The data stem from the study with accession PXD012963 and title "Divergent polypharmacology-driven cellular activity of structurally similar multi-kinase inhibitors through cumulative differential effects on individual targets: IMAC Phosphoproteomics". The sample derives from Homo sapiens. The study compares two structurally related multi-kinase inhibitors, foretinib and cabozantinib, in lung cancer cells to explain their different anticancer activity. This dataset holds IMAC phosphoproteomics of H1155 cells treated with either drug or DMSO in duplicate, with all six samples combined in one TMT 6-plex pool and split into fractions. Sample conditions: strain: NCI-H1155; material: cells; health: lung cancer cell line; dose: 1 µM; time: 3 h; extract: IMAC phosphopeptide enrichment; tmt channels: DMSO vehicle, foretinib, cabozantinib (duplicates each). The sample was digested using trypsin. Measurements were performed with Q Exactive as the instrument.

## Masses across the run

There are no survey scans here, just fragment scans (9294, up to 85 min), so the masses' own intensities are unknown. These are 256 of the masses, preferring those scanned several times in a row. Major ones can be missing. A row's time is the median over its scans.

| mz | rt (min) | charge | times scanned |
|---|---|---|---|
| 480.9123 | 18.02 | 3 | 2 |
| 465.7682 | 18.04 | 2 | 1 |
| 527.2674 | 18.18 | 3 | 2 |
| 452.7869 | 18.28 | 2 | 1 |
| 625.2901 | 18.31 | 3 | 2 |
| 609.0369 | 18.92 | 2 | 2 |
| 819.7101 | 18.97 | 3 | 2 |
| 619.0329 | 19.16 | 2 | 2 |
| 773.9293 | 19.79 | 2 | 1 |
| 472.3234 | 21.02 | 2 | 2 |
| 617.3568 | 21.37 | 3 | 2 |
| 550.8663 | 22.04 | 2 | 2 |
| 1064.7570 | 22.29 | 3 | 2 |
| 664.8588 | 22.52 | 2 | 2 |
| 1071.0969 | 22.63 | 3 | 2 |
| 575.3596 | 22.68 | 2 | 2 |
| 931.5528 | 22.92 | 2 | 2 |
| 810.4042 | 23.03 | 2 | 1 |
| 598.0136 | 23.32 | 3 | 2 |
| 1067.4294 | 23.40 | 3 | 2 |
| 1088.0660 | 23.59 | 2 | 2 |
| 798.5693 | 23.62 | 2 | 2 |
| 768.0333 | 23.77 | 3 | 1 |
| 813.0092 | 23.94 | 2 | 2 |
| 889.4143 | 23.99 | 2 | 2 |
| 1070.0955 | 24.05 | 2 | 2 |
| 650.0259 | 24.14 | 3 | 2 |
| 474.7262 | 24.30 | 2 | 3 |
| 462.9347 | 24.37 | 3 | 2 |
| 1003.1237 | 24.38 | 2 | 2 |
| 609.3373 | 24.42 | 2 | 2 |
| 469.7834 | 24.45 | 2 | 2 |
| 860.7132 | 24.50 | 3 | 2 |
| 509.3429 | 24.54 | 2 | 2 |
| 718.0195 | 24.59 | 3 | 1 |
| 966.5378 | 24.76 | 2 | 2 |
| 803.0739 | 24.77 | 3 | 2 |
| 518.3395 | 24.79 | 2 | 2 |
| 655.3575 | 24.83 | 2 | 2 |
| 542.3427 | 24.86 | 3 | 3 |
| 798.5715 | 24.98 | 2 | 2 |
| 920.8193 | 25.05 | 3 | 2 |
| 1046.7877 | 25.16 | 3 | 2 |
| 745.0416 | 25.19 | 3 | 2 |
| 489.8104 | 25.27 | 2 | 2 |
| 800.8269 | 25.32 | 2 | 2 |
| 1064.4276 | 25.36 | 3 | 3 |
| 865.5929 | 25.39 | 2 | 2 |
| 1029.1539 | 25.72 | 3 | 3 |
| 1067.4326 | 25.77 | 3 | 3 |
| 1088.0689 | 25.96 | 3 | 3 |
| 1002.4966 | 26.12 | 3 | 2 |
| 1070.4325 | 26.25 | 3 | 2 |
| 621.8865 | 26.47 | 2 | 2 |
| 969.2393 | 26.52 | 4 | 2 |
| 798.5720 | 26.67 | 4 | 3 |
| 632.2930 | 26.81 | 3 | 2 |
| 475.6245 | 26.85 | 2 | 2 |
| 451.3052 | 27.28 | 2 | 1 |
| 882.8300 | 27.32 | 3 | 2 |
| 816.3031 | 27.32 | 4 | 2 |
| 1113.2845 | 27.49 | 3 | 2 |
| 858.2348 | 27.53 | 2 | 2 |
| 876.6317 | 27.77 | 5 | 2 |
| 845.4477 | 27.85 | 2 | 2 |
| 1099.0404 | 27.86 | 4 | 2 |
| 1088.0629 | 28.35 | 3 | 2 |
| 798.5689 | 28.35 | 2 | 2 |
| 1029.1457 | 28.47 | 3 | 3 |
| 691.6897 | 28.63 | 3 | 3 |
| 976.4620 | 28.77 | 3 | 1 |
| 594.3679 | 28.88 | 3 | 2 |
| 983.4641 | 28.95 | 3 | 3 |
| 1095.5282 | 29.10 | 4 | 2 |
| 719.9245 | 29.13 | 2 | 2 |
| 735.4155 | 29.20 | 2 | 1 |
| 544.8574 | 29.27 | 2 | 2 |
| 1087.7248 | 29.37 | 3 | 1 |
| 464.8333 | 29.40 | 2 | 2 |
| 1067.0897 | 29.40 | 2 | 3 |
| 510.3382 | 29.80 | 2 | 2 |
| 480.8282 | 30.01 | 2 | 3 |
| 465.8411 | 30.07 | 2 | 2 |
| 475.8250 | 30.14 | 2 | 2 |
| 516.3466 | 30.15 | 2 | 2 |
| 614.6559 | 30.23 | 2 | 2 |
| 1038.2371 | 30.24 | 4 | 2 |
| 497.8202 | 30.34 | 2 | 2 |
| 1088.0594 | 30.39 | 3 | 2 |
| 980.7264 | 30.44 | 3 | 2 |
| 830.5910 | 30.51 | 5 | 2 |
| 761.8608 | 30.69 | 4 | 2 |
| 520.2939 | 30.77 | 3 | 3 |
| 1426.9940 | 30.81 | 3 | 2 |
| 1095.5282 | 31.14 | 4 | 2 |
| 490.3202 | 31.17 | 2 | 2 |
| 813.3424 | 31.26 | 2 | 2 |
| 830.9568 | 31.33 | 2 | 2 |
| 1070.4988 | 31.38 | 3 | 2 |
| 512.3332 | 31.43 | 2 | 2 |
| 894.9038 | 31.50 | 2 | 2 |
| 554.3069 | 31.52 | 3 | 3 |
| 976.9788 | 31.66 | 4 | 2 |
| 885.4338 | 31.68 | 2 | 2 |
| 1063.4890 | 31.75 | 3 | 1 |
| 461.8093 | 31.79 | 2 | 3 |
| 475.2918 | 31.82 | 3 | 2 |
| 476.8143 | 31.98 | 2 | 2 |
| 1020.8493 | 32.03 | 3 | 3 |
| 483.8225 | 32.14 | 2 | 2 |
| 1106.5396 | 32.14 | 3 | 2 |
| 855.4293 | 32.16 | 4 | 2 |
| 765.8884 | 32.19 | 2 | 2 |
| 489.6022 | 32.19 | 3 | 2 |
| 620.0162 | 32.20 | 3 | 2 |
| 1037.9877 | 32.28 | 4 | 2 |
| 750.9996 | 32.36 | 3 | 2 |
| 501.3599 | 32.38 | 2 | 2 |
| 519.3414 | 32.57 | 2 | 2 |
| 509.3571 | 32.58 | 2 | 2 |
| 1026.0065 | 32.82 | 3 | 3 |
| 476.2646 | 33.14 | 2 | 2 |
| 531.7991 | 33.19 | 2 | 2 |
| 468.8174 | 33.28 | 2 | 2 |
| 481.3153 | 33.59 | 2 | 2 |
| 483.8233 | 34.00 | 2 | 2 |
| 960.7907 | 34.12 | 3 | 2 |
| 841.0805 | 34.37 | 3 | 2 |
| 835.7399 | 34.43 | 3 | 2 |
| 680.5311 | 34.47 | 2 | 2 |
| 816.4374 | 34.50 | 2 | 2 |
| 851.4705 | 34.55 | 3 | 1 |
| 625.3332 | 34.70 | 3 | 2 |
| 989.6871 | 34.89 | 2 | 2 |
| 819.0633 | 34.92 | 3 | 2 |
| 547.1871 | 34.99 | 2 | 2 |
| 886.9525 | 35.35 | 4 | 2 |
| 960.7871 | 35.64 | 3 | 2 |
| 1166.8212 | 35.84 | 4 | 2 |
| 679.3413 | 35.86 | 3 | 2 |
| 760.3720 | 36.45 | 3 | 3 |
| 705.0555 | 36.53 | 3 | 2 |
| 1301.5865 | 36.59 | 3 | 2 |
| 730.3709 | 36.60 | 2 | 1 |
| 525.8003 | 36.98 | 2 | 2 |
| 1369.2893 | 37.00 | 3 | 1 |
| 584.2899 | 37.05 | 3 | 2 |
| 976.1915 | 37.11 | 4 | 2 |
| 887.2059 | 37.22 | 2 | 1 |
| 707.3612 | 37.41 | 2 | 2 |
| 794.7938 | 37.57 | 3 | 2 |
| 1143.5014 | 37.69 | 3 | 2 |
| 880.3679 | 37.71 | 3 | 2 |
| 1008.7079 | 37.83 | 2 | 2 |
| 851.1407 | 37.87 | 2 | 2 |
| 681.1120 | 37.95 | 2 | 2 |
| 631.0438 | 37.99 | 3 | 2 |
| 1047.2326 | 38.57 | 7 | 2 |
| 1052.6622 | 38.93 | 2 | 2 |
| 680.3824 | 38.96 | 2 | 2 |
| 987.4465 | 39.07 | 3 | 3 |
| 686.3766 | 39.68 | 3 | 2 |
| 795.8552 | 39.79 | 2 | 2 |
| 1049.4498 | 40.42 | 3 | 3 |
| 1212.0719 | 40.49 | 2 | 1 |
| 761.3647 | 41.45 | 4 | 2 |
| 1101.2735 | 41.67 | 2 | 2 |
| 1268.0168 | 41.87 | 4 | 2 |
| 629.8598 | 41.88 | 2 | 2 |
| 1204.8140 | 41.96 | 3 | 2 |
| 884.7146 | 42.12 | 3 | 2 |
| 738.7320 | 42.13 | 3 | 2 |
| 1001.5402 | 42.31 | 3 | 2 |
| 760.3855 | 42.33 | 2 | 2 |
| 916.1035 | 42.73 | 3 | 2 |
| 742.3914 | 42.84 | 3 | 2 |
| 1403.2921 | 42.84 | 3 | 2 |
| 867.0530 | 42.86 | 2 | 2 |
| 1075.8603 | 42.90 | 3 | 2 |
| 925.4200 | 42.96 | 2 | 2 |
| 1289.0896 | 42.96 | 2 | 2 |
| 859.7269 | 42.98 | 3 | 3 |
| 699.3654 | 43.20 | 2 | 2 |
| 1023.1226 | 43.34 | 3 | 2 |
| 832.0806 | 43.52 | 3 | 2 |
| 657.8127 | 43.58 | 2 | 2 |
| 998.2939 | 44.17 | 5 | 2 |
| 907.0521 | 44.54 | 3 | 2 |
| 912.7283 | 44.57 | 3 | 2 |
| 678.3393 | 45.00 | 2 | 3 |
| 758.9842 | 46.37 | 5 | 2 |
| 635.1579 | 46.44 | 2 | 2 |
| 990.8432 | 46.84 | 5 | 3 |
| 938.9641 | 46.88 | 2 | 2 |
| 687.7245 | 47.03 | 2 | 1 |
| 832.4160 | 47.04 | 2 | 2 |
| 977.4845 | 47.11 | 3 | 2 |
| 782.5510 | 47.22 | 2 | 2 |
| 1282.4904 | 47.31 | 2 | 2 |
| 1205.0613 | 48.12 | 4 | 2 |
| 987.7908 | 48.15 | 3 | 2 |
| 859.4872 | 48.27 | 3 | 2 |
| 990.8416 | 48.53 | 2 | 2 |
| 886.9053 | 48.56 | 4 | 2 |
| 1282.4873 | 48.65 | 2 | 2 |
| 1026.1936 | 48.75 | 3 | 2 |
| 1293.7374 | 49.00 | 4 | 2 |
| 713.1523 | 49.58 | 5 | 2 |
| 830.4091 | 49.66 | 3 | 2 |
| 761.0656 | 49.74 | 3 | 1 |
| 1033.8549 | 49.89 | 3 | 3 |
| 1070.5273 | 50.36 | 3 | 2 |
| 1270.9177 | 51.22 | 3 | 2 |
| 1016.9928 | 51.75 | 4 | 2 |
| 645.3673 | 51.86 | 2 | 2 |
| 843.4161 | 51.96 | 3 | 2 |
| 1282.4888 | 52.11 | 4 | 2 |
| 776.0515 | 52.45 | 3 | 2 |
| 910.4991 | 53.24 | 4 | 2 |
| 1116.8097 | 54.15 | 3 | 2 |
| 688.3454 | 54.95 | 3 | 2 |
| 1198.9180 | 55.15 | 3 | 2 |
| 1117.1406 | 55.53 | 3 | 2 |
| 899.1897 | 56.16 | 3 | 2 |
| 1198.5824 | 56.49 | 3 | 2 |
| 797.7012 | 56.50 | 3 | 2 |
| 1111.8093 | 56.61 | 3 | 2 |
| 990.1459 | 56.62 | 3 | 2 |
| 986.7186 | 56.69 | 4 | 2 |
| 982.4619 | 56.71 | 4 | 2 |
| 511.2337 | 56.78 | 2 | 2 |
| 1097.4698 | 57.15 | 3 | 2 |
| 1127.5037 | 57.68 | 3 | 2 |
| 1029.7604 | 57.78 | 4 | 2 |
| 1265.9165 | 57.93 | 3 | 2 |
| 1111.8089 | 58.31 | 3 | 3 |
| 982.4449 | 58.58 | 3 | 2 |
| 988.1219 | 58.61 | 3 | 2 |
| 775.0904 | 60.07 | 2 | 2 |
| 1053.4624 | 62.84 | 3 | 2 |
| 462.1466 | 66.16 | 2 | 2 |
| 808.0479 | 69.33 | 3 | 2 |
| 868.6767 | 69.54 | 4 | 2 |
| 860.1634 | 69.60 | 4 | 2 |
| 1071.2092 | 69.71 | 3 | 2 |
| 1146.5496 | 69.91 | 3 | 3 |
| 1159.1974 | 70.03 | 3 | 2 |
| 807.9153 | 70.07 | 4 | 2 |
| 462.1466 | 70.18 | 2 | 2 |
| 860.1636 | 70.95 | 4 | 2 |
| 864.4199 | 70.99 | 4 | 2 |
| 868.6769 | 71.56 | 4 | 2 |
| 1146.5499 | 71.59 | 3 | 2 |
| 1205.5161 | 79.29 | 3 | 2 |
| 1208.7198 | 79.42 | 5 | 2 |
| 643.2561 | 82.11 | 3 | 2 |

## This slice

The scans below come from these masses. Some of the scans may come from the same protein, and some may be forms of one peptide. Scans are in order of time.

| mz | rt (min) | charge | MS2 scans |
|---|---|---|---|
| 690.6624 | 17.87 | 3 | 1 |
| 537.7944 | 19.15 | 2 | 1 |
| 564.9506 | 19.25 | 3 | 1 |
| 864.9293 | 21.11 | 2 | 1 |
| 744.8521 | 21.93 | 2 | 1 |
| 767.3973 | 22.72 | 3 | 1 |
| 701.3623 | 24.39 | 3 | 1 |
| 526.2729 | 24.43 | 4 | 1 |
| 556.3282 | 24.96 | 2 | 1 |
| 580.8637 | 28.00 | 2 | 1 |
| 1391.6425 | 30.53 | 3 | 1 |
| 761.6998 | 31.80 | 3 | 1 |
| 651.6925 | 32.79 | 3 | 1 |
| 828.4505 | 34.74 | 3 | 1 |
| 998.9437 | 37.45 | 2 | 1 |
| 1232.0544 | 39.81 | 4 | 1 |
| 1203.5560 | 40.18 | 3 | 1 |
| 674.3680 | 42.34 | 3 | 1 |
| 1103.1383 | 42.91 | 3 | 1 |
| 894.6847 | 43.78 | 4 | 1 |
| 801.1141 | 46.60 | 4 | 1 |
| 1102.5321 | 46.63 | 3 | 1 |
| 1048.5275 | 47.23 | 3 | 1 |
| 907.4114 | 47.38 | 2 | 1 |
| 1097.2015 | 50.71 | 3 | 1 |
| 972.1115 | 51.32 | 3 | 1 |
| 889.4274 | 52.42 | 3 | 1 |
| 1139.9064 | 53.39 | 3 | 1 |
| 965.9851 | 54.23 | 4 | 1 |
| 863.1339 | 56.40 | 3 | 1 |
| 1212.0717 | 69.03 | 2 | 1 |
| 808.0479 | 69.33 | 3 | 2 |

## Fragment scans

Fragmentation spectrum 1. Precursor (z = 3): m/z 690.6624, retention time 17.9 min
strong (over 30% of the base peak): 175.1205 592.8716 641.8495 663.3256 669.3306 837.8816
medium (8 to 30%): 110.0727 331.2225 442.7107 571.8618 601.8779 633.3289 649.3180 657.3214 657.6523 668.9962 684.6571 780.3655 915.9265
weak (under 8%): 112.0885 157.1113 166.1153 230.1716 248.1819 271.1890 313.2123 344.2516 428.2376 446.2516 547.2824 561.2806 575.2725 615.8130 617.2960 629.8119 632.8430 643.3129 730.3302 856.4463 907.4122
Explained peaks:
mz,ion
175.12,y1
331.22,y2
166.12,y2^2
446.25,y3
561.28,y4
442.71,y6^2
575.27,y8^2
157.11,y1-18
313.21,y2-18
428.24,y3-18
730.33,y5-17
856.45,b5-64
669.00,parent-64^3
684.66,parent-17^3
110.07,H immonium
112.09,R-17 immonium
230.17,tag ion
669.33,parent-64^3 13C
First choice: (tmt)-RM(ox)EEEQHHWDDRR via the M+1 peak
Probability: 90%
From: Zinc finger RNA-binding protein (ZFR, Q96KR1)

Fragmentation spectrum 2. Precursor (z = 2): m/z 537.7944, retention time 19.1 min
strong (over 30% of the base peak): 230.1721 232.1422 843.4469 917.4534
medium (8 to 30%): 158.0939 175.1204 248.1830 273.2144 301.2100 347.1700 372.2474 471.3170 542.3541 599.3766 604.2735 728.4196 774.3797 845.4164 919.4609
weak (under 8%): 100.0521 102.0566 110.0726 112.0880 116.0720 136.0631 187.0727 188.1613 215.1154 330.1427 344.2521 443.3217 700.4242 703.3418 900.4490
Explained peaks:
mz,ion
175.12,y1
232.14,y2
347.17,y3
604.27,y6
703.34,y7
774.38,y8
301.21,b1
372.25,b2
471.32,b3
542.35,b4
599.38,b5
728.42,b6
843.45,b7
158.09,y1-17
215.12,y2-17
330.14,y3-17
273.21,a1
344.25,a2
443.32,a3
700.42,a6
187.07,int GE
102.06,E immonium
112.09,R-17 immonium
230.17,tag ion
First choice: (tmt)-AAVAGEDGR
Probability: 99%
From: Heterogeneous nuclear ribonucleoproteins C1/C2 (HNRNPC, P07910) (or a close relative)

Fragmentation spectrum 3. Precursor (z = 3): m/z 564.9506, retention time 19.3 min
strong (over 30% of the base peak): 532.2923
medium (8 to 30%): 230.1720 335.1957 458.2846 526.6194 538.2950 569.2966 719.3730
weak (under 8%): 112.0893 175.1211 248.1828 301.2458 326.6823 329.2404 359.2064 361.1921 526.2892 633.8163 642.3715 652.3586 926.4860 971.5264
Explained peaks:
mz,ion
175.12,y1
359.21,y3
335.20,y6^2
329.24,b1
458.28,b2
642.37,b4
652.36,y6-17
326.68,y6-17^2
569.30,y11-98^2
633.82,y12-98^2
926.49,b7-98
301.25,a1
532.29,parent-98^3
112.09,R-17 immonium
230.17,tag ion
First choice: (tmt)-VEPSSQS(ph)PGRSPR
Probability: 85%
Close rivals: (tmt)-VEPSS(ph)QSPGRSPR (15%)
Too few site-determining ions to place the modification firmly.
From: ELKS/Rab6-interacting/CAST family member 1 (ERC1, Q8IUD2)

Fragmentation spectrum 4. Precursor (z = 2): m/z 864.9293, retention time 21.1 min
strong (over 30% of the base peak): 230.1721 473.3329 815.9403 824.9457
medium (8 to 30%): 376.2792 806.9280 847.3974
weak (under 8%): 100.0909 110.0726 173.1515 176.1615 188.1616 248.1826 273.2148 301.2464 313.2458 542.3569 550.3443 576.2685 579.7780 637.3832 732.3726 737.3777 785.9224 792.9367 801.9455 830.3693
Explained peaks:
mz,ion
376.28,y1
473.33,y2
576.27,b3
732.37,b4
847.40,b5
542.36,y3-98
830.37,b5-17
579.78,b8-98^2
815.94,parent-98^2
230.17,tag ion
First choice: (tmt)-C(cam)GERDELS(ph)PK(tmt)
Probability: 99%
From: NGFI-A-binding protein 1 (NAB1, Q13506)

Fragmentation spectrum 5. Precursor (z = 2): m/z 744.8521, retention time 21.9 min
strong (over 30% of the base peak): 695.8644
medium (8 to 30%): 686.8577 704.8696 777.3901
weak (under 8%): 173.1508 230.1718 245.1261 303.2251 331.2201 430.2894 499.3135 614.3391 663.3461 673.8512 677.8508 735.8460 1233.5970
Explained peaks:
mz,ion
663.35,y6
777.39,y7
331.22,b1
430.29,b2
245.13,y2-17
499.31,b3-98
614.34,b4-98
303.23,a1
695.86,parent-98^2
735.85,parent-18^2
230.17,tag ion
First choice: (tmt)-TVS(ph)DNSLSNSR
Probability: 99%
From: Formin-binding protein 1 (FNBP1, Q96RU3)

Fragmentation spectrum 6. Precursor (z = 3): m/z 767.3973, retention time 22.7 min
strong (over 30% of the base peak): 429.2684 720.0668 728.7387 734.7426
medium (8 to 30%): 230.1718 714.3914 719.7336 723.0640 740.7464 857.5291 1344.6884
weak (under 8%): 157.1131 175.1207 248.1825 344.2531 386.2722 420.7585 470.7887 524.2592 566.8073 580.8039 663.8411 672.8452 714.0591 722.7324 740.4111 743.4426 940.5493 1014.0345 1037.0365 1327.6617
Explained peaks:
mz,ion
175.12,y1
857.53,y5
429.27,y5^2
386.27,b1
524.26,b7^2
580.80,b8^2
743.44,y4-17
420.76,y5-17^2
470.79,y6-98^2
714.39,y11-98^2
1344.69,b10-98
672.85,b10-98^2
230.17,tag ion
First choice: (tmt)-RQEMESGITT(ph)PPK(tmt)MR via the M+1 peak
Probability: 85%
From: Neurofibromin (NF1, P21359)

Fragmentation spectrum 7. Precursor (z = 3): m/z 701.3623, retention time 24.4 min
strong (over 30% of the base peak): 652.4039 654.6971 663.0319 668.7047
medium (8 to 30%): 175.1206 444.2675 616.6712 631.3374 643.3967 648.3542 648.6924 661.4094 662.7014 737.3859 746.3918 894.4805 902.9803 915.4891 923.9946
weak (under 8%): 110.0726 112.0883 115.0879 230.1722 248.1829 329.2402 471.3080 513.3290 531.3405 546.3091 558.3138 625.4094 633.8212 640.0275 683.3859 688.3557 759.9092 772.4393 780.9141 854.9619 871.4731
Explained peaks:
mz,ion
175.12,y1
531.34,y4
329.24,b1
444.27,b2
558.31,b3
772.44,b5
546.31,b7^2
513.33,y4-18
780.91,y13-98^2
631.34,b9-98^2
737.39,b11-98^2
915.49,b14-98^2
668.70,parent-98^3
112.09,R-17 immonium
230.17,tag ion
First choice: (tmt)-VDNLTYRTS(ph)PDSLRR
Probability: 65%
Close rivals: (tmt)-VDNLTYRTSPDS(ph)LRR (20%); (tmt)-VDNLTYRT(ph)SPDSLRR (10%)
Too few site-determining ions to place the modification firmly.
From: Serine/arginine-rich splicing factor 8 (SRSF8, Q9BRL6)

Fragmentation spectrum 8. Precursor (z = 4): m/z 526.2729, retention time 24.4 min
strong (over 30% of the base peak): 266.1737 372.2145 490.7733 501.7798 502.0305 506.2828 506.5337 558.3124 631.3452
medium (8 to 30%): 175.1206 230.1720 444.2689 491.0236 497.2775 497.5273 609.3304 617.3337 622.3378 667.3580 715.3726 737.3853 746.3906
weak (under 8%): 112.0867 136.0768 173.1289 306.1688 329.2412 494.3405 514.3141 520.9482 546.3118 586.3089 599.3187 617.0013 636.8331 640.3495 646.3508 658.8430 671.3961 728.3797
Explained peaks:
mz,ion
175.12,y1
266.17,y4^2
372.21,y6^2
329.24,b1
444.27,b2
558.31,b3
671.40,b4
546.31,b7^2
514.31,y4-17
667.36,y11-98^2
631.35,b9-98^2
737.39,b11-98^2
501.78,parent-98^4
112.09,R-17 immonium
136.08,Y immonium
230.17,tag ion
502.03,parent-98^4 13C
First choice: (tmt)-VDNLTYRTS(ph)PDSLRR
Probability: 90%
From: Serine/arginine-rich splicing factor 8 (SRSF8, Q9BRL6)

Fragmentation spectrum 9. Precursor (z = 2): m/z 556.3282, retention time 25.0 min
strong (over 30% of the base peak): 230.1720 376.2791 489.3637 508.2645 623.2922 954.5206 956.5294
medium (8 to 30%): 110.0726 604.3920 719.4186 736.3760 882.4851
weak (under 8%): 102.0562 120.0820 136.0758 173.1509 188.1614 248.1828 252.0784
Explained peaks:
mz,ion
376.28,y1
489.36,y2
623.29,b6
736.38,b7
102.06,E immonium
230.17,tag ion
First choice: (ac)-AEPVSPLK(tmt)
Probability: 80%
From: Mitofusin-1 (MFN1, Q8IWA4), if the peptide is right

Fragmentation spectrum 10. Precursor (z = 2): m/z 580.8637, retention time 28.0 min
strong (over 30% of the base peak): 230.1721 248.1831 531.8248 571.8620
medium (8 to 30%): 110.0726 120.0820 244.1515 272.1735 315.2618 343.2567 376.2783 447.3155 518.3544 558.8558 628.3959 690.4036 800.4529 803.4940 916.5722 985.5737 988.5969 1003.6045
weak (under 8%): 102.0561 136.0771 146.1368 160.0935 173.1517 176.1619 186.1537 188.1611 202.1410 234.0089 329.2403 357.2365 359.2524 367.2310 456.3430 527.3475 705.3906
Explained peaks: none
First choice: no reliable match

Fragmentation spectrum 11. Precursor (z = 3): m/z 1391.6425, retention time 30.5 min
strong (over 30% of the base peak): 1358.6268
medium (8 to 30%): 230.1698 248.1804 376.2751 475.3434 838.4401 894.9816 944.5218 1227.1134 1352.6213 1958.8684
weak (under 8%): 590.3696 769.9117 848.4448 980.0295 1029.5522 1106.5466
Explained peaks: none
First choice: not identified

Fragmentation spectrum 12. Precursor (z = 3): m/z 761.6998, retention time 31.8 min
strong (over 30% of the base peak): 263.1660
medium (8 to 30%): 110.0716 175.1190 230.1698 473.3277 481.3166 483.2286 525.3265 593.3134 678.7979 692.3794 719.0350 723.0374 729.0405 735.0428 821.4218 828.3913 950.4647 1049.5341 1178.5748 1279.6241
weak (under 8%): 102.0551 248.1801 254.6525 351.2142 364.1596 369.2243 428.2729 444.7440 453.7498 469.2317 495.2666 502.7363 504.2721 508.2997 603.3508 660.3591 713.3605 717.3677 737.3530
Explained peaks:
mz,ion
175.12,y1
428.27,y3
525.33,y4
263.17,y4^2
502.74,y8^2
593.31,b3
692.38,b4
821.42,b5
950.46,b6
1049.53,b7
1178.57,b8
1279.62,b9
508.30,y4-17
254.65,y4-17^2
453.75,y8-98^2
504.27,y9-98^2
729.04,parent-98^3
351.21,int PPR
102.06,E immonium
230.17,tag ion
First choice: (tmt)-SFEVEEVETPNST(ph)PPRR
Probability: 90%
Close rivals: (tmt)-SFEVEEVETPNS(ph)TPPRR (10%)
Too few site-determining ions to place the modification firmly.
From: Septin-9 (SEPTIN9, Q9UHD8)

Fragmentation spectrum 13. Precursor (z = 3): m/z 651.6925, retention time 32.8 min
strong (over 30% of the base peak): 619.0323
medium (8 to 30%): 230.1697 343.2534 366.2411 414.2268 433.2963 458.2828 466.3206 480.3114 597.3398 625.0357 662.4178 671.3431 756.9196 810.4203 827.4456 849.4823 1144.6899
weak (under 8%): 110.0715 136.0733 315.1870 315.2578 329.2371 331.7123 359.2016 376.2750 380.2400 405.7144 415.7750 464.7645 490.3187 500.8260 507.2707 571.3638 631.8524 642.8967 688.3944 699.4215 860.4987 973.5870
Explained peaks:
mz,ion
359.20,y3
827.45,y8
414.23,y8^2
597.34,y12^2
343.25,b1
480.31,b2
507.27,b7^2
810.42,y8-17
405.71,y8-17^2
688.39,y14-98^2
756.92,y15-98^2
662.42,b4-98
331.71,b4-98^2
380.24,b5-98^2
458.28,b7-98^2
315.26,a1
619.03,parent-98^3
110.07,H immonium
230.17,tag ion
First choice: (tmt)-LHLS(ph)PVGIPGSARPSR
Probability: 90%
From: Pleckstrin homology domain-containing family G member 2 (PLEKHG2, Q9H7P9)

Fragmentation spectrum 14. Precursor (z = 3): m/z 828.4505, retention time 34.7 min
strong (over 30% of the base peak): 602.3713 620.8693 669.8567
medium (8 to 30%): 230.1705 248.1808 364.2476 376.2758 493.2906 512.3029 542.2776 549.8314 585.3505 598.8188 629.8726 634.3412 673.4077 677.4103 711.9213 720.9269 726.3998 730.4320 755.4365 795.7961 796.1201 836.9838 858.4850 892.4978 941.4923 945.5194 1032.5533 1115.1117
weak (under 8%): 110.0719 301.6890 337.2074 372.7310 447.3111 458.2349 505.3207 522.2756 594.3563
Explained peaks:
mz,ion
376.28,y1
505.32,y2
602.37,y3
301.69,y3^2
730.43,y4
858.49,y5
945.52,y6
1032.55,y7
542.28,b5^2
598.82,b6^2
634.34,b7^2
669.86,b8^2
726.40,b9^2
941.49,b13^2
585.35,y3-17
364.25,b3-98^2
493.29,b5-98^2
549.83,b6-98^2
620.87,b8-98^2
677.41,b9-98^2
720.93,b10-98^2
892.50,b13-98^2
795.80,parent-98^3
230.17,tag ion
First choice: (tmt)-AK(tmt)S(ph)EELAALSSQQPEK(tmt)
Probability: 99%
From: NGFI-A-binding protein 1 (NAB1, Q13506)

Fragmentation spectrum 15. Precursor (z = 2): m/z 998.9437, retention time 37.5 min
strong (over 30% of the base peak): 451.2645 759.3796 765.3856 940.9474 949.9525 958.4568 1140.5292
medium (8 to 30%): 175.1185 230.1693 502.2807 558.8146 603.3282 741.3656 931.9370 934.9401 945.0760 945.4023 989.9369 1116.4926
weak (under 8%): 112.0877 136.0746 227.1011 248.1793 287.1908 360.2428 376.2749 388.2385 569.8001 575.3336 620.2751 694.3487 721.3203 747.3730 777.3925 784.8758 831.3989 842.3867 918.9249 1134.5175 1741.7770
Explained peaks:
mz,ion
175.12,y1
451.26,y3
694.35,y6
765.39,y7
1140.53,y10
287.19,b1
388.24,b2
502.28,b3
603.33,b4
747.37,y7-18
759.38,b6-98
1134.52,b9-98
360.24,a2
575.33,a4
949.95,parent-98^2
989.94,parent-18^2
112.09,R-17 immonium
136.07,Y immonium
230.17,tag ion
First choice: (tmt)-GTNTSS(ph)PYDAGADYLR
Probability: 75%
Close rivals: (tmt)-GTNTS(ph)SPYDAGADYLR (20%)
Too few site-determining ions to place the modification firmly.
From: Zinc finger protein 280C (ZNF280C, Q8ND82)

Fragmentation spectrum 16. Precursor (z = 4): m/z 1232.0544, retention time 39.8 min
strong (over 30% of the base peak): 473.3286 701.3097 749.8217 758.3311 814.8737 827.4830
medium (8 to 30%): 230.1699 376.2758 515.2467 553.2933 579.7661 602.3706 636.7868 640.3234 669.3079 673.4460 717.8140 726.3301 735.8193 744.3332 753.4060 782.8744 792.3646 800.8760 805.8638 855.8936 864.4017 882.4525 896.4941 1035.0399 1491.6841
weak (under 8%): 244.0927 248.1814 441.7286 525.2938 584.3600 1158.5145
Explained peaks:
mz,ion
376.28,y1
473.33,y2
602.37,y3
827.48,y5
1035.04,y13^2
553.29,b3
640.32,b4
753.41,b5
882.45,b6
441.73,b6^2
515.25,b7^2
1158.51,b8
579.77,b8^2
636.79,b9^2
701.31,b10^2
758.33,b11^2
814.87,b12^2
864.40,b13^2
584.36,y3-18
896.49,y6-98
749.82,b11-17^2
805.86,b12-18^2
855.89,b13-17^2
525.29,a3
244.09,int EN
230.17,tag ion
First choice: (tmt)-EGHSLEM(ox)ENENLVENGADS(ph)DEDDNSFLK(tmt)QQS(ph)PQEPK(tmt) via the M+2 peak
Probability: 60%
Close rivals: (tmt)-EGHSLEM(ox)ENENLVENGADSDEDDNS(ph)FLK(tmt)QQS(ph)PQEPK(tmt) via the M+2 peak (25%)
Too few site-determining ions to place the modification firmly.
From: LIM domain and actin-binding protein 1 (LIMA1, Q9UHB6)

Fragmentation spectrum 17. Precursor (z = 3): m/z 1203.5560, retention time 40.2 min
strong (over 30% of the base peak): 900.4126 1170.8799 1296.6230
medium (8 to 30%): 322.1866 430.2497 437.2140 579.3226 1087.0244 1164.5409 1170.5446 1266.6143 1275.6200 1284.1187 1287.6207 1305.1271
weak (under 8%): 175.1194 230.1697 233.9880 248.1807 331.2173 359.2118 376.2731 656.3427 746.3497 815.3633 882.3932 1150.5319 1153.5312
Explained peaks:
mz,ion
175.12,y1
322.19,y2
437.21,y3
746.35,y6
359.21,b1
430.25,b2
656.34,b4
900.41,b6
815.36,y7-98
1305.13,y22-98^2
331.22,a1
579.32,int PRLPD
230.17,tag ion
First choice: (tmt)-EAPEEDPRLPDNFRPPGEDFRS(ph)PPDDFR via the M+2 peak
Probability: 90%
From: RNA-binding protein 12B (RBM12B, Q8IXT5)

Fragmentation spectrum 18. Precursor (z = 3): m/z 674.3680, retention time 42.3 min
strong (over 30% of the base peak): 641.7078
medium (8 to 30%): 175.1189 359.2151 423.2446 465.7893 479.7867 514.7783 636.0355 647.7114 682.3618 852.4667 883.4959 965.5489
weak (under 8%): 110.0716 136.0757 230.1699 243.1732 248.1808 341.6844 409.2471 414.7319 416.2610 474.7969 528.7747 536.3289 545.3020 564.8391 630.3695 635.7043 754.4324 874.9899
Explained peaks:
mz,ion
175.12,y1
416.26,y3
545.30,y4
682.36,y5
341.68,y5^2
852.47,y7
965.55,y8
243.17,b2^2
528.77,b6^2
359.22,b4-98^2
423.24,b5-98^2
479.79,b6-98^2
536.33,b7-98^2
564.84,b8-98^2
754.43,b11-98^2
641.71,parent-98^3
110.07,H immonium
136.08,Y immonium
230.17,tag ion
First choice: (tmt)-VRYS(ph)QLLGLHEQLR
Probability: 99%
From: Sorting nexin-17 (SNX17, Q15036)

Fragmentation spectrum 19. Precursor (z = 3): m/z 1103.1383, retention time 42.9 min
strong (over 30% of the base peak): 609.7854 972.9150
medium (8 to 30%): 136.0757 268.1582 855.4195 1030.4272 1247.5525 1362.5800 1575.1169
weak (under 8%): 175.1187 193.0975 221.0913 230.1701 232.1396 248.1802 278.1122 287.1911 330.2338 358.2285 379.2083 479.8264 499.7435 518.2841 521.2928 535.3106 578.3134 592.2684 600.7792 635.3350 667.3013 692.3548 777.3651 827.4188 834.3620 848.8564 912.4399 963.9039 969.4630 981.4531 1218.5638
Explained peaks:
mz,ion
175.12,y1
232.14,y2
379.21,y3
535.31,y4
268.16,y4^2
499.74,y9^2
1218.56,y11
609.79,y11^2
667.30,y12^2
834.36,y15^2
972.92,y17^2
1030.43,y18^2
287.19,b1
358.23,b2
521.29,b3
578.31,b4
635.34,b5
692.35,b6
855.42,b7
912.44,b8
969.46,b9
1247.55,b11
1362.58,b12
518.28,y4-17
777.37,y7-17
981.45,y9-17
600.78,y11-18^2
963.90,y17-18^2
330.23,a2
827.42,a7
193.10,int YG-28
221.09,int YG
278.11,int YN
136.08,Y immonium
230.17,tag ion
First choice: (tmt)-GAYGGGYGGYDDYNGYNDGYGFGSDRFGR via the M+1 peak
Probability: 99%
From: Heterogeneous nuclear ribonucleoprotein H (HNRNPH1, P31943)

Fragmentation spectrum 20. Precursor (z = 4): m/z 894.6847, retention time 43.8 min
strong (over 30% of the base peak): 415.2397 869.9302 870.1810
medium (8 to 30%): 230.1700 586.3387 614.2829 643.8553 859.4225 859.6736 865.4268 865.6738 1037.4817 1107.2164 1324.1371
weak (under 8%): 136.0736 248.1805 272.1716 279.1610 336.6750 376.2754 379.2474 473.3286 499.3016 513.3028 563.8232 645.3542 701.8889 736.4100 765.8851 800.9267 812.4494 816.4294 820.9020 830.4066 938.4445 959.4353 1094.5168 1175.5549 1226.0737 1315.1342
Explained peaks:
mz,ion
376.28,y1
586.34,y5^2
643.86,y6^2
765.89,y8^2
830.41,y9^2
938.44,y11^2
415.24,b5^2
513.30,b7^2
563.82,b8^2
645.35,b9^2
701.89,b10^2
1037.48,y13-98^2
1175.55,y15-98^2
1226.07,y16-98^2
1324.14,y18-98^2
812.45,b5-17
736.41,b11-98^2
800.93,b12-98^2
136.07,Y immonium
230.17,tag ion
First choice: (tmt)-ISRQDPVTYIS(ph)ETDEEDDFMC(cam)K(tmt)K(tmt) via the M+2 peak
Probability: 99%
From: Replication factor C subunit 1 (RFC1, P35251)

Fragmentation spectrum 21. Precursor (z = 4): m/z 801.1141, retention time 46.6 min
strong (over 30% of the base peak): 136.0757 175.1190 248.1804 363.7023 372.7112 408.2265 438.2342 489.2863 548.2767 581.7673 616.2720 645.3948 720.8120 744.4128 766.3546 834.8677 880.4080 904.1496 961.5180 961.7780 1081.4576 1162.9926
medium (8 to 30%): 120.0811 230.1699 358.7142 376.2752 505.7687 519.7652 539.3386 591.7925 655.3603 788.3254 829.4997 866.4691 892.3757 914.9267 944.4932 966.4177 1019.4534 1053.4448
Explained peaks:
mz,ion
175.12,y1
616.27,y4
581.77,y8^2
720.81,y10^2
834.87,y12^2
892.38,y13^2
1081.46,y17^2
1162.99,y18^2
744.41,b5
372.71,b5^2
438.23,b6^2
519.77,b7^2
548.28,b8^2
591.79,b9^2
766.35,b12^2
880.41,b14^2
1019.45,b16^2
120.08,F immonium
136.08,Y immonium
230.17,tag ion
First choice: (tmt)-RSAAEMYGSSFDLDYDFQRDYYDR via the M+2 peak
Probability: 90%
From: a variant or close relative of Heterogeneous nuclear ribonucleoproteins C1/C2 (HNRNPC, P07910)

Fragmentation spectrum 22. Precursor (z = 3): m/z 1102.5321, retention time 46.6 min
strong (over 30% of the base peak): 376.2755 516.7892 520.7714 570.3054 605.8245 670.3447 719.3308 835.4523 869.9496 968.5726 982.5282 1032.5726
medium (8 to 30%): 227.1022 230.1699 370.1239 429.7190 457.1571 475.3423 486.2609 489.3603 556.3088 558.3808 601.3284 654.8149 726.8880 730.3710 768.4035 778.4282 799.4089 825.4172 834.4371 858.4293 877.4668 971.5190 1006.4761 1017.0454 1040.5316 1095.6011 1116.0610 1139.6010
Explained peaks:
mz,ion
376.28,y1
475.34,y2
1032.57,y7
516.79,y7^2
601.33,b3
730.37,b4
858.43,b5
429.72,b5^2
971.52,b6
486.26,b6^2
654.81,b9^2
719.33,b10^2
558.38,y3-64
968.57,y7-64
1040.53,b7-98
520.77,b7-98^2
1139.60,b8-98
570.31,b8-98^2
605.82,b9-98^2
670.34,b10-98^2
726.89,b11-98^2
834.44,b13-98^2
869.95,b14-98^2
227.10,int EP
230.17,tag ion
First choice: (tmt)-AYHEQLS(ph)VAEITNAC(cam)FEPANQM(ox)VK(tmt) via the M+1 peak
Probability: 99%
From: Tubulin alpha-1B chain (TUBA1B, P68363) (or a close relative)

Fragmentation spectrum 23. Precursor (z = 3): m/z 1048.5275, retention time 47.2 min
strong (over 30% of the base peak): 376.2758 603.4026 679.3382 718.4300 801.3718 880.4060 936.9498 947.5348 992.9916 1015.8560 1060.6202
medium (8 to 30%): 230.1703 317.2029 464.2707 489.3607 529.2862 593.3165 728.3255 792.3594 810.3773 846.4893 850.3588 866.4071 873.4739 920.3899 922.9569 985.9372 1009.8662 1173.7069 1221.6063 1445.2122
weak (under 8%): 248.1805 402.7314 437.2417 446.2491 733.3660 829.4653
Explained peaks:
mz,ion
376.28,y1
489.36,y2
603.40,y3
718.43,y4
846.49,y5
947.53,y6
1060.62,y7
1173.71,y8
317.20,b1
464.27,b2
402.73,b5^2
728.33,b11^2
850.36,b13^2
985.94,b16^2
829.47,y5-17
873.47,b6-98
437.24,b6-98^2
529.29,b8-98^2
593.32,b9-98^2
679.34,b11-98^2
801.37,b13-98^2
880.41,b15-98^2
920.39,b15-18^2
936.95,b16-98^2
230.17,tag ion
First choice: (tmt)-SFPSRS(ph)PSQGDEDSALILTQDNLK(tmt)
Probability: 85%
Close rivals: (tmt)-SFPSRSPS(ph)QGDEDSALILTQDNLK(tmt) (10%)
Too few site-determining ions to place the modification firmly.
From: Phosphatidylinositol-3-phosphate phosphatase MTMR7 (MTMR7, Q9Y216)

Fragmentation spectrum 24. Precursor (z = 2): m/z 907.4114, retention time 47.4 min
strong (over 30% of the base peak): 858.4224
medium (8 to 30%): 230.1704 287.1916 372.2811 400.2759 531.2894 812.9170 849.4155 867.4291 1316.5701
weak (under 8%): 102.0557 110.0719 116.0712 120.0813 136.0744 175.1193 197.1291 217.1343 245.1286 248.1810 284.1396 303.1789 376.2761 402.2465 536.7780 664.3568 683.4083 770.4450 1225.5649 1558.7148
Explained peaks:
mz,ion
175.12,y1
303.18,y2
402.25,y3
531.29,y4
287.19,b1
400.28,b2
683.41,b4
770.45,b5
1316.57,y11-98
372.28,a2
858.42,parent-98^2
284.14,int PW
102.06,E immonium
230.17,tag ion
First choice: (tmt)-GLPWSC(cam)S(ph)ADEVQR
Probability: 95%
From: Heterogeneous nuclear ribonucleoprotein H (HNRNPH1, P31943)

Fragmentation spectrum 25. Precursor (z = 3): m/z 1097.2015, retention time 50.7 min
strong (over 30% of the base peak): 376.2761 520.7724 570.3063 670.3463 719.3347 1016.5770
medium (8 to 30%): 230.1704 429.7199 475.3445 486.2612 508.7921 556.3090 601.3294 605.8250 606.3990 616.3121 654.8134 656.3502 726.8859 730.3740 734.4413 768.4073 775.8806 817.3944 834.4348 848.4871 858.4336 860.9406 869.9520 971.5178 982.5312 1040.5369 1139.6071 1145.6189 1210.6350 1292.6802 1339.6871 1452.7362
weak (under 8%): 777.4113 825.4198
Explained peaks:
mz,ion
376.28,y1
475.34,y2
734.44,y4
848.49,y5
1016.58,y7
508.79,y7^2
1145.62,y8
1292.68,y9
601.33,b3
730.37,b4
858.43,b5
429.72,b5^2
971.52,b6
486.26,b6^2
654.81,b9^2
719.33,b10^2
775.88,b11^2
1040.54,b7-98
520.77,b7-98^2
1139.61,b8-98
570.31,b8-98^2
1210.64,b9-98
605.83,b9-98^2
1339.69,b10-98
670.35,b10-98^2
726.89,b11-98^2
777.41,b12-98^2
817.39,b12-18^2
834.43,b13-98^2
869.95,b14-98^2
230.17,tag ion
First choice: (tmt)-AYHEQLS(ph)VAEITNAC(cam)FEPANQMVK(tmt) via the M+1 peak
Probability: 99%
From: Tubulin alpha-1B chain (TUBA1B, P68363) (or a close relative)

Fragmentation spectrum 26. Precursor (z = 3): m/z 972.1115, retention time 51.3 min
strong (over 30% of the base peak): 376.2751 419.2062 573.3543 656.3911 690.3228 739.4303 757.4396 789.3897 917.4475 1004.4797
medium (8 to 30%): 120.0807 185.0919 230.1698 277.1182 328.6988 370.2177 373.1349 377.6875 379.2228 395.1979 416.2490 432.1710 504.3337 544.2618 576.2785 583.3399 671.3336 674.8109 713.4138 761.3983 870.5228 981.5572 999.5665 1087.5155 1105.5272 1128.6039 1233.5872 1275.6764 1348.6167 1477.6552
Explained peaks:
mz,ion
376.28,y1
504.33,y2
671.33,y3
416.25,b1
576.28,b2
690.32,b3
789.39,b4
917.45,b5
1004.48,b6
1105.53,b7
1233.59,b8
1348.62,b9
1477.66,b10
573.35,y3-98
1087.52,b7-18
761.40,a4
277.12,int EF
373.13,int QDE
432.17,int STQD
120.08,F immonium
230.17,tag ion
First choice: (tmt)-WC(cam)NVQSTQDEFEELTM(ox)S(ph)QK(tmt)
Probability: 99%
From: Deoxycytidine kinase (DCK, P27707)

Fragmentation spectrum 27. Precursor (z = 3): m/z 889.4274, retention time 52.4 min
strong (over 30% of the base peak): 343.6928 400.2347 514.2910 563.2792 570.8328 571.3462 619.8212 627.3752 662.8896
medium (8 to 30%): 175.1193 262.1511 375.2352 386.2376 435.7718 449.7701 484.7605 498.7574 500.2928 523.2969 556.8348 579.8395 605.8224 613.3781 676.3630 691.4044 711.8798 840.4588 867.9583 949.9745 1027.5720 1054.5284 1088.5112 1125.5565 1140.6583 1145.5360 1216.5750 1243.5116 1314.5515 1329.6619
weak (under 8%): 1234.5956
Explained peaks:
mz,ion
175.12,y1
262.15,y2
375.24,y3
1243.51,y12
1314.55,y13
498.76,b7^2
1125.56,b8
563.28,b8^2
619.82,b9^2
676.36,b10^2
711.88,b11^2
1088.51,y11-98
1145.54,y12-98
1216.58,y13-98
1329.66,y14-98
343.69,b5-98^2
400.23,b6-98^2
449.77,b7-98^2
1027.57,b8-98
514.29,b8-98^2
1140.66,b9-98
570.83,b9-98^2
627.38,b10-98^2
662.89,b11-98^2
691.40,b12-98^2
First choice: (tmt)-S(ph)RSGSIVELIAGGGSSC(cam)S(ph)PVLSR via the M+1 peak
Probability: 40%
Close rivals: (tmt)-SRSGS(ph)IVELIAGGGSSC(cam)S(ph)PVLSR via the M+1 peak (35%); (tmt)-SRS(ph)GSIVELIAGGGSSC(cam)S(ph)PVLSR via the M+1 peak (5%)
Too few site-determining ions to place the modification firmly.
From: Huntingtin (HTT, P42858), if the peptide is right

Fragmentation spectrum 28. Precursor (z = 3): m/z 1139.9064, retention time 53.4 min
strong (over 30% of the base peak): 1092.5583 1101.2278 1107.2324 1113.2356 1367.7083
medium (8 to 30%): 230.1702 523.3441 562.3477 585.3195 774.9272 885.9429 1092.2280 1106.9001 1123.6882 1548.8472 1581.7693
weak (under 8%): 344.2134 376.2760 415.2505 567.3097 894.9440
Explained peaks:
mz,ion
376.28,y1
523.34,y2
1123.69,y5
562.35,y5^2
1548.85,y8
774.93,y8^2
1367.71,y18^2
344.21,b1
415.25,b2
585.32,b4-98
885.94,b14-98^2
230.17,tag ion
First choice: (tmt)-NATS(ph)PQVQRPSFMDYFDK(tmt)QDFK(tmt) via the M+1 peak
Probability: 90%
From: Serine/threonine-protein kinase 3 (STK3, Q13188)

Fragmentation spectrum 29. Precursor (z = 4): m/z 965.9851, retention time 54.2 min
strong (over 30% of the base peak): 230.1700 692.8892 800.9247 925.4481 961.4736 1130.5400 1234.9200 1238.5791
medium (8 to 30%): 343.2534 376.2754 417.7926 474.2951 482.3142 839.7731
Explained peaks:
mz,ion
376.28,y1
417.79,y3^2
482.31,y4^2
692.89,y7^2
800.92,y9^2
925.45,y18^3
343.25,b1
474.30,b2
1130.54,b16^2
1238.58,b18^2
961.47,parent-17^4
230.17,tag ion
First choice: (tmt)-LMQQLQDLEEC(cam)REELDTDEYEETK(tmt)K(tmt) via the M+1 peak
Probability: 90%
From: Protein LZIC (LZIC, Q8WZA0)

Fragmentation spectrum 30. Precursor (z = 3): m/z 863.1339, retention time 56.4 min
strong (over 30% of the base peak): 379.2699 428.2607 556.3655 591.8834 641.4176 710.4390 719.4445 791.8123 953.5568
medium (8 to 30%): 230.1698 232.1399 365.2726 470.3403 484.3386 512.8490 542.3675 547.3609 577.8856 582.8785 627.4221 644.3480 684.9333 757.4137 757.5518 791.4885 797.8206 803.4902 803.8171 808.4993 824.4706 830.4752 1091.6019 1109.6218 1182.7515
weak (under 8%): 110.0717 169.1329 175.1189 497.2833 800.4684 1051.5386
Explained peaks:
mz,ion
175.12,y1
232.14,y2
428.26,y4
1051.54,y9
379.27,b3^2
484.34,b5^2
512.85,b6^2
556.37,b7^2
1182.75,b8
591.88,b8^2
641.42,b9^2
684.93,b10^2
497.28,y5-98
644.35,y6-98
953.56,y9-98
627.42,b2-17
547.36,b7-18^2
582.88,b8-18^2
719.44,b11-98^2
230.17,tag ion
First choice: (tmt)-K(tmt)GLPLGSAVSS(ph)PVLFS(ph)PVGR via the M+1 peak
Probability: 98%
From: Nuclear pore complex protein Nup133 (NUP133, Q8WUM0)

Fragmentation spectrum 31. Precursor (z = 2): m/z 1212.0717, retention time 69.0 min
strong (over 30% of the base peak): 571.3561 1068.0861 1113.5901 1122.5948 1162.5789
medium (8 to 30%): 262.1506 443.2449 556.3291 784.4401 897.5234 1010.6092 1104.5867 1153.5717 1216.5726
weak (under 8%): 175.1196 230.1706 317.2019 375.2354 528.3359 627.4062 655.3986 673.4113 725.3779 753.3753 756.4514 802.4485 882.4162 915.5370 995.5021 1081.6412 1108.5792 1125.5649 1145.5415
Explained peaks:
mz,ion
175.12,y1
262.15,y2
375.24,y3
571.36,y5
317.20,b1
753.38,b5
882.42,b6
995.50,b7
1108.58,b8
1145.54,y12-98
1216.57,y13-98
443.24,b3-98
556.33,b4-98
655.40,b5-98
784.44,b6-98
897.52,b7-98
1010.61,b8-98
1081.64,b9-98
725.38,a5
1162.58,parent-98^2
230.17,tag ion
First choice: (tmt)-SGS(ph)IVELIAGGGSSC(cam)S(ph)PVLSR via the M+1 peak
Probability: 80%
Close rivals: (tmt)-SGS(ph)IVELIAGGGSS(ph)C(cam)SPVLSR via the M+1 peak (10%); (tmt)-SGS(ph)IVELIAGGGS(ph)SC(cam)SPVLSR via the M+1 peak (5%)
Too few site-determining ions to place the modification firmly.
From: Huntingtin (HTT, P42858)

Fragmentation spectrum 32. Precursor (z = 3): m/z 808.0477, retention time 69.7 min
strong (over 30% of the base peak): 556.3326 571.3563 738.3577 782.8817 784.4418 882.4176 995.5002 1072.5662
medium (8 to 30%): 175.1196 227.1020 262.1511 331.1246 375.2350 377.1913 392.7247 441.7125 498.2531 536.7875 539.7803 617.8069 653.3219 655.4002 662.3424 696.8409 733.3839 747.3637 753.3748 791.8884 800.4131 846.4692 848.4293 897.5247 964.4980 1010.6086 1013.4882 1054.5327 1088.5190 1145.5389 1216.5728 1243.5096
Explained peaks:
mz,ion
175.12,y1
262.15,y2
375.24,y3
571.36,y5
738.36,y6
1243.51,y12
753.37,b5
882.42,b6
995.50,b7
800.41,y7-98
1088.52,y11-98
1145.54,y12-98
1216.57,y13-98
556.33,b4-98
655.40,b5-98
784.44,b6-98
897.52,b7-98
1010.61,b8-98
First choice: (tmt)-SGS(ph)IVELIAGGGSSC(cam)S(ph)PVLSR
Probability: 45%
Close rivals: (tmt)-S(ph)GSIVELIAGGGSSC(cam)S(ph)PVLSR (45%)
Too few site-determining ions to place the modification firmly.
From: Huntingtin (HTT, P42858)

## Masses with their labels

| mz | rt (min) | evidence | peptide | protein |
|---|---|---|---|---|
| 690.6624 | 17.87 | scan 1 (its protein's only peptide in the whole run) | (tmt)-RM(ox)EEEQHHWDDRR via the M+1 peak | ZFR (rests on one peptide) |
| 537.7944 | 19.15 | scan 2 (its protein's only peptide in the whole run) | (tmt)-AAVAGEDGR | HNRNPC (or a close relative) (rests on one peptide) |
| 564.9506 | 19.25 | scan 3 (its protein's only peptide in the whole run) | (tmt)-VEPSSQS(ph)PGRSPR (site uncertain) | ERC1 (rests on one peptide) |
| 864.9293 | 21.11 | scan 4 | (tmt)-C(cam)GERDELS(ph)PK(tmt) | NAB1 |
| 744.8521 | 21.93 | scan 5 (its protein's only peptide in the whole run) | (tmt)-TVS(ph)DNSLSNSR | FNBP1 (rests on one peptide) |
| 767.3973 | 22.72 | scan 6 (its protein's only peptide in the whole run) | (tmt)-RQEMESGITT(ph)PPK(tmt)MR via the M+1 peak | NF1 (rests on one peptide) |
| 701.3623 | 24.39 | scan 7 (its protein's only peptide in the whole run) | (tmt)-VDNLTYRTS(ph)PDSLRR (site uncertain) | SRSF8 (rests on one peptide) |
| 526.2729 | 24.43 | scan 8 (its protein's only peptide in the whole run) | (tmt)-VDNLTYRTS(ph)PDSLRR | SRSF8 (rests on one peptide) |
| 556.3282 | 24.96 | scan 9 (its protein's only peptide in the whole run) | (ac)-AEPVSPLK(tmt) (uncertain) | MFN1, if the peptide is right (rests on one peptide) |
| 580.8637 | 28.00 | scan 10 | not assigned | - |
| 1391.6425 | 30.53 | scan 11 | not assigned | - |
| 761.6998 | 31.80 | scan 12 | (tmt)-SFEVEEVETPNST(ph)PPRR (site uncertain) | SEPTIN9 |
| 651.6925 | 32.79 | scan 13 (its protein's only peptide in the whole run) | (tmt)-LHLS(ph)PVGIPGSARPSR | PLEKHG2 (rests on one peptide) |
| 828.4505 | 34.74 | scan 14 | (tmt)-AK(tmt)S(ph)EELAALSSQQPEK(tmt) | NAB1 |
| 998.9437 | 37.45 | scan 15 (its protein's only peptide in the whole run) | (tmt)-GTNTSS(ph)PYDAGADYLR (site uncertain) | ZNF280C (rests on one peptide) |
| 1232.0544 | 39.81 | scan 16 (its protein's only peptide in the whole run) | (tmt)-EGHSLEM(ox)ENENLVENGADS(ph)DEDDNSFLK(tmt)QQS(ph)PQEPK(tmt) via the M+2 peak (site uncertain) | LIMA1 (rests on one peptide) |
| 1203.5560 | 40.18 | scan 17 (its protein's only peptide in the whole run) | (tmt)-EAPEEDPRLPDNFRPPGEDFRS(ph)PPDDFR via the M+2 peak | RBM12B (rests on one peptide) |
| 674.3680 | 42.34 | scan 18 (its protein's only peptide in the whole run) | (tmt)-VRYS(ph)QLLGLHEQLR | SNX17 (rests on one peptide) |
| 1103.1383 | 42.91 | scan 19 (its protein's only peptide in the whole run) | (tmt)-GAYGGGYGGYDDYNGYNDGYGFGSDRFGR via the M+1 peak | HNRNPH1 (rests on one peptide) |
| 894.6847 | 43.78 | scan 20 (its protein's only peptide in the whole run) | (tmt)-ISRQDPVTYIS(ph)ETDEEDDFMC(cam)K(tmt)K(tmt) via the M+2 peak | RFC1 (rests on one peptide) |
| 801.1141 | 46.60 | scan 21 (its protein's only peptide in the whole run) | (tmt)-RSAAEMYGSSFDLDYDFQRDYYDR via the M+2 peak | a variant or close relative of HNRNPC (rests on one peptide) |
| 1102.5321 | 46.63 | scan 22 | (tmt)-AYHEQLS(ph)VAEITNAC(cam)FEPANQM(ox)VK(tmt) via the M+1 peak | TUBA1B (or a close relative) |
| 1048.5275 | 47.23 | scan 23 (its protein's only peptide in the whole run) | (tmt)-SFPSRS(ph)PSQGDEDSALILTQDNLK(tmt) (site uncertain) | MTMR7 (rests on one peptide) |
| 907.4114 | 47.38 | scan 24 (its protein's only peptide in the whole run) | (tmt)-GLPWSC(cam)S(ph)ADEVQR | HNRNPH1 (rests on one peptide) |
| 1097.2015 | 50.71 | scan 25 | (tmt)-AYHEQLS(ph)VAEITNAC(cam)FEPANQMVK(tmt) via the M+1 peak | TUBA1B (or a close relative) |
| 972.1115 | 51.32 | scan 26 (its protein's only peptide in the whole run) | (tmt)-WC(cam)NVQSTQDEFEELTM(ox)S(ph)QK(tmt) | DCK (rests on one peptide) |
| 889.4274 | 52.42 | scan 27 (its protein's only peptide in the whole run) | (tmt)-S(ph)RSGSIVELIAGGGSSC(cam)S(ph)PVLSR via the M+1 peak (only a guess) | HTT, if the peptide is right (rests on one peptide) |
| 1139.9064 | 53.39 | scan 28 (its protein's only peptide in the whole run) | (tmt)-NATS(ph)PQVQRPSFMDYFDK(tmt)QDFK(tmt) via the M+1 peak | STK3 (rests on one peptide) |
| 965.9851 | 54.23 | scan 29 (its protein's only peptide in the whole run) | (tmt)-LMQQLQDLEEC(cam)REELDTDEYEETK(tmt)K(tmt) via the M+1 peak | LZIC (rests on one peptide) |
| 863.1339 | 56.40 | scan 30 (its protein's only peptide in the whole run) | (tmt)-K(tmt)GLPLGSAVSS(ph)PVLFS(ph)PVGR via the M+1 peak | NUP133 (rests on one peptide) |
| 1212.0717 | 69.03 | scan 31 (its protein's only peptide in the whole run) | (tmt)-SGS(ph)IVELIAGGGSSC(cam)S(ph)PVLSR via the M+1 peak (site uncertain) | HTT (rests on one peptide) |
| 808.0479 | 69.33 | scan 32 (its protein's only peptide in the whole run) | (tmt)-SGS(ph)IVELIAGGGSSC(cam)S(ph)PVLSR (site uncertain) | HTT (rests on one peptide) |

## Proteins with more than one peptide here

- Scans 2 and 21: 2 peptides of Heterogeneous nuclear ribonucleoproteins C1/C2 (HNRNPC, P07910) or of its close relatives.
- Scans 4 and 14: 2 peptides of NGFI-A-binding protein 1 (NAB1, Q13506). These scans cover residues 321-330 and 354-369 of its 487 residues.
- Scans 19 and 24: 2 peptides of Heterogeneous nuclear ribonucleoprotein H (HNRNPH1, P31943). These scans cover residues 17-29 and 234-262 of its 449 residues.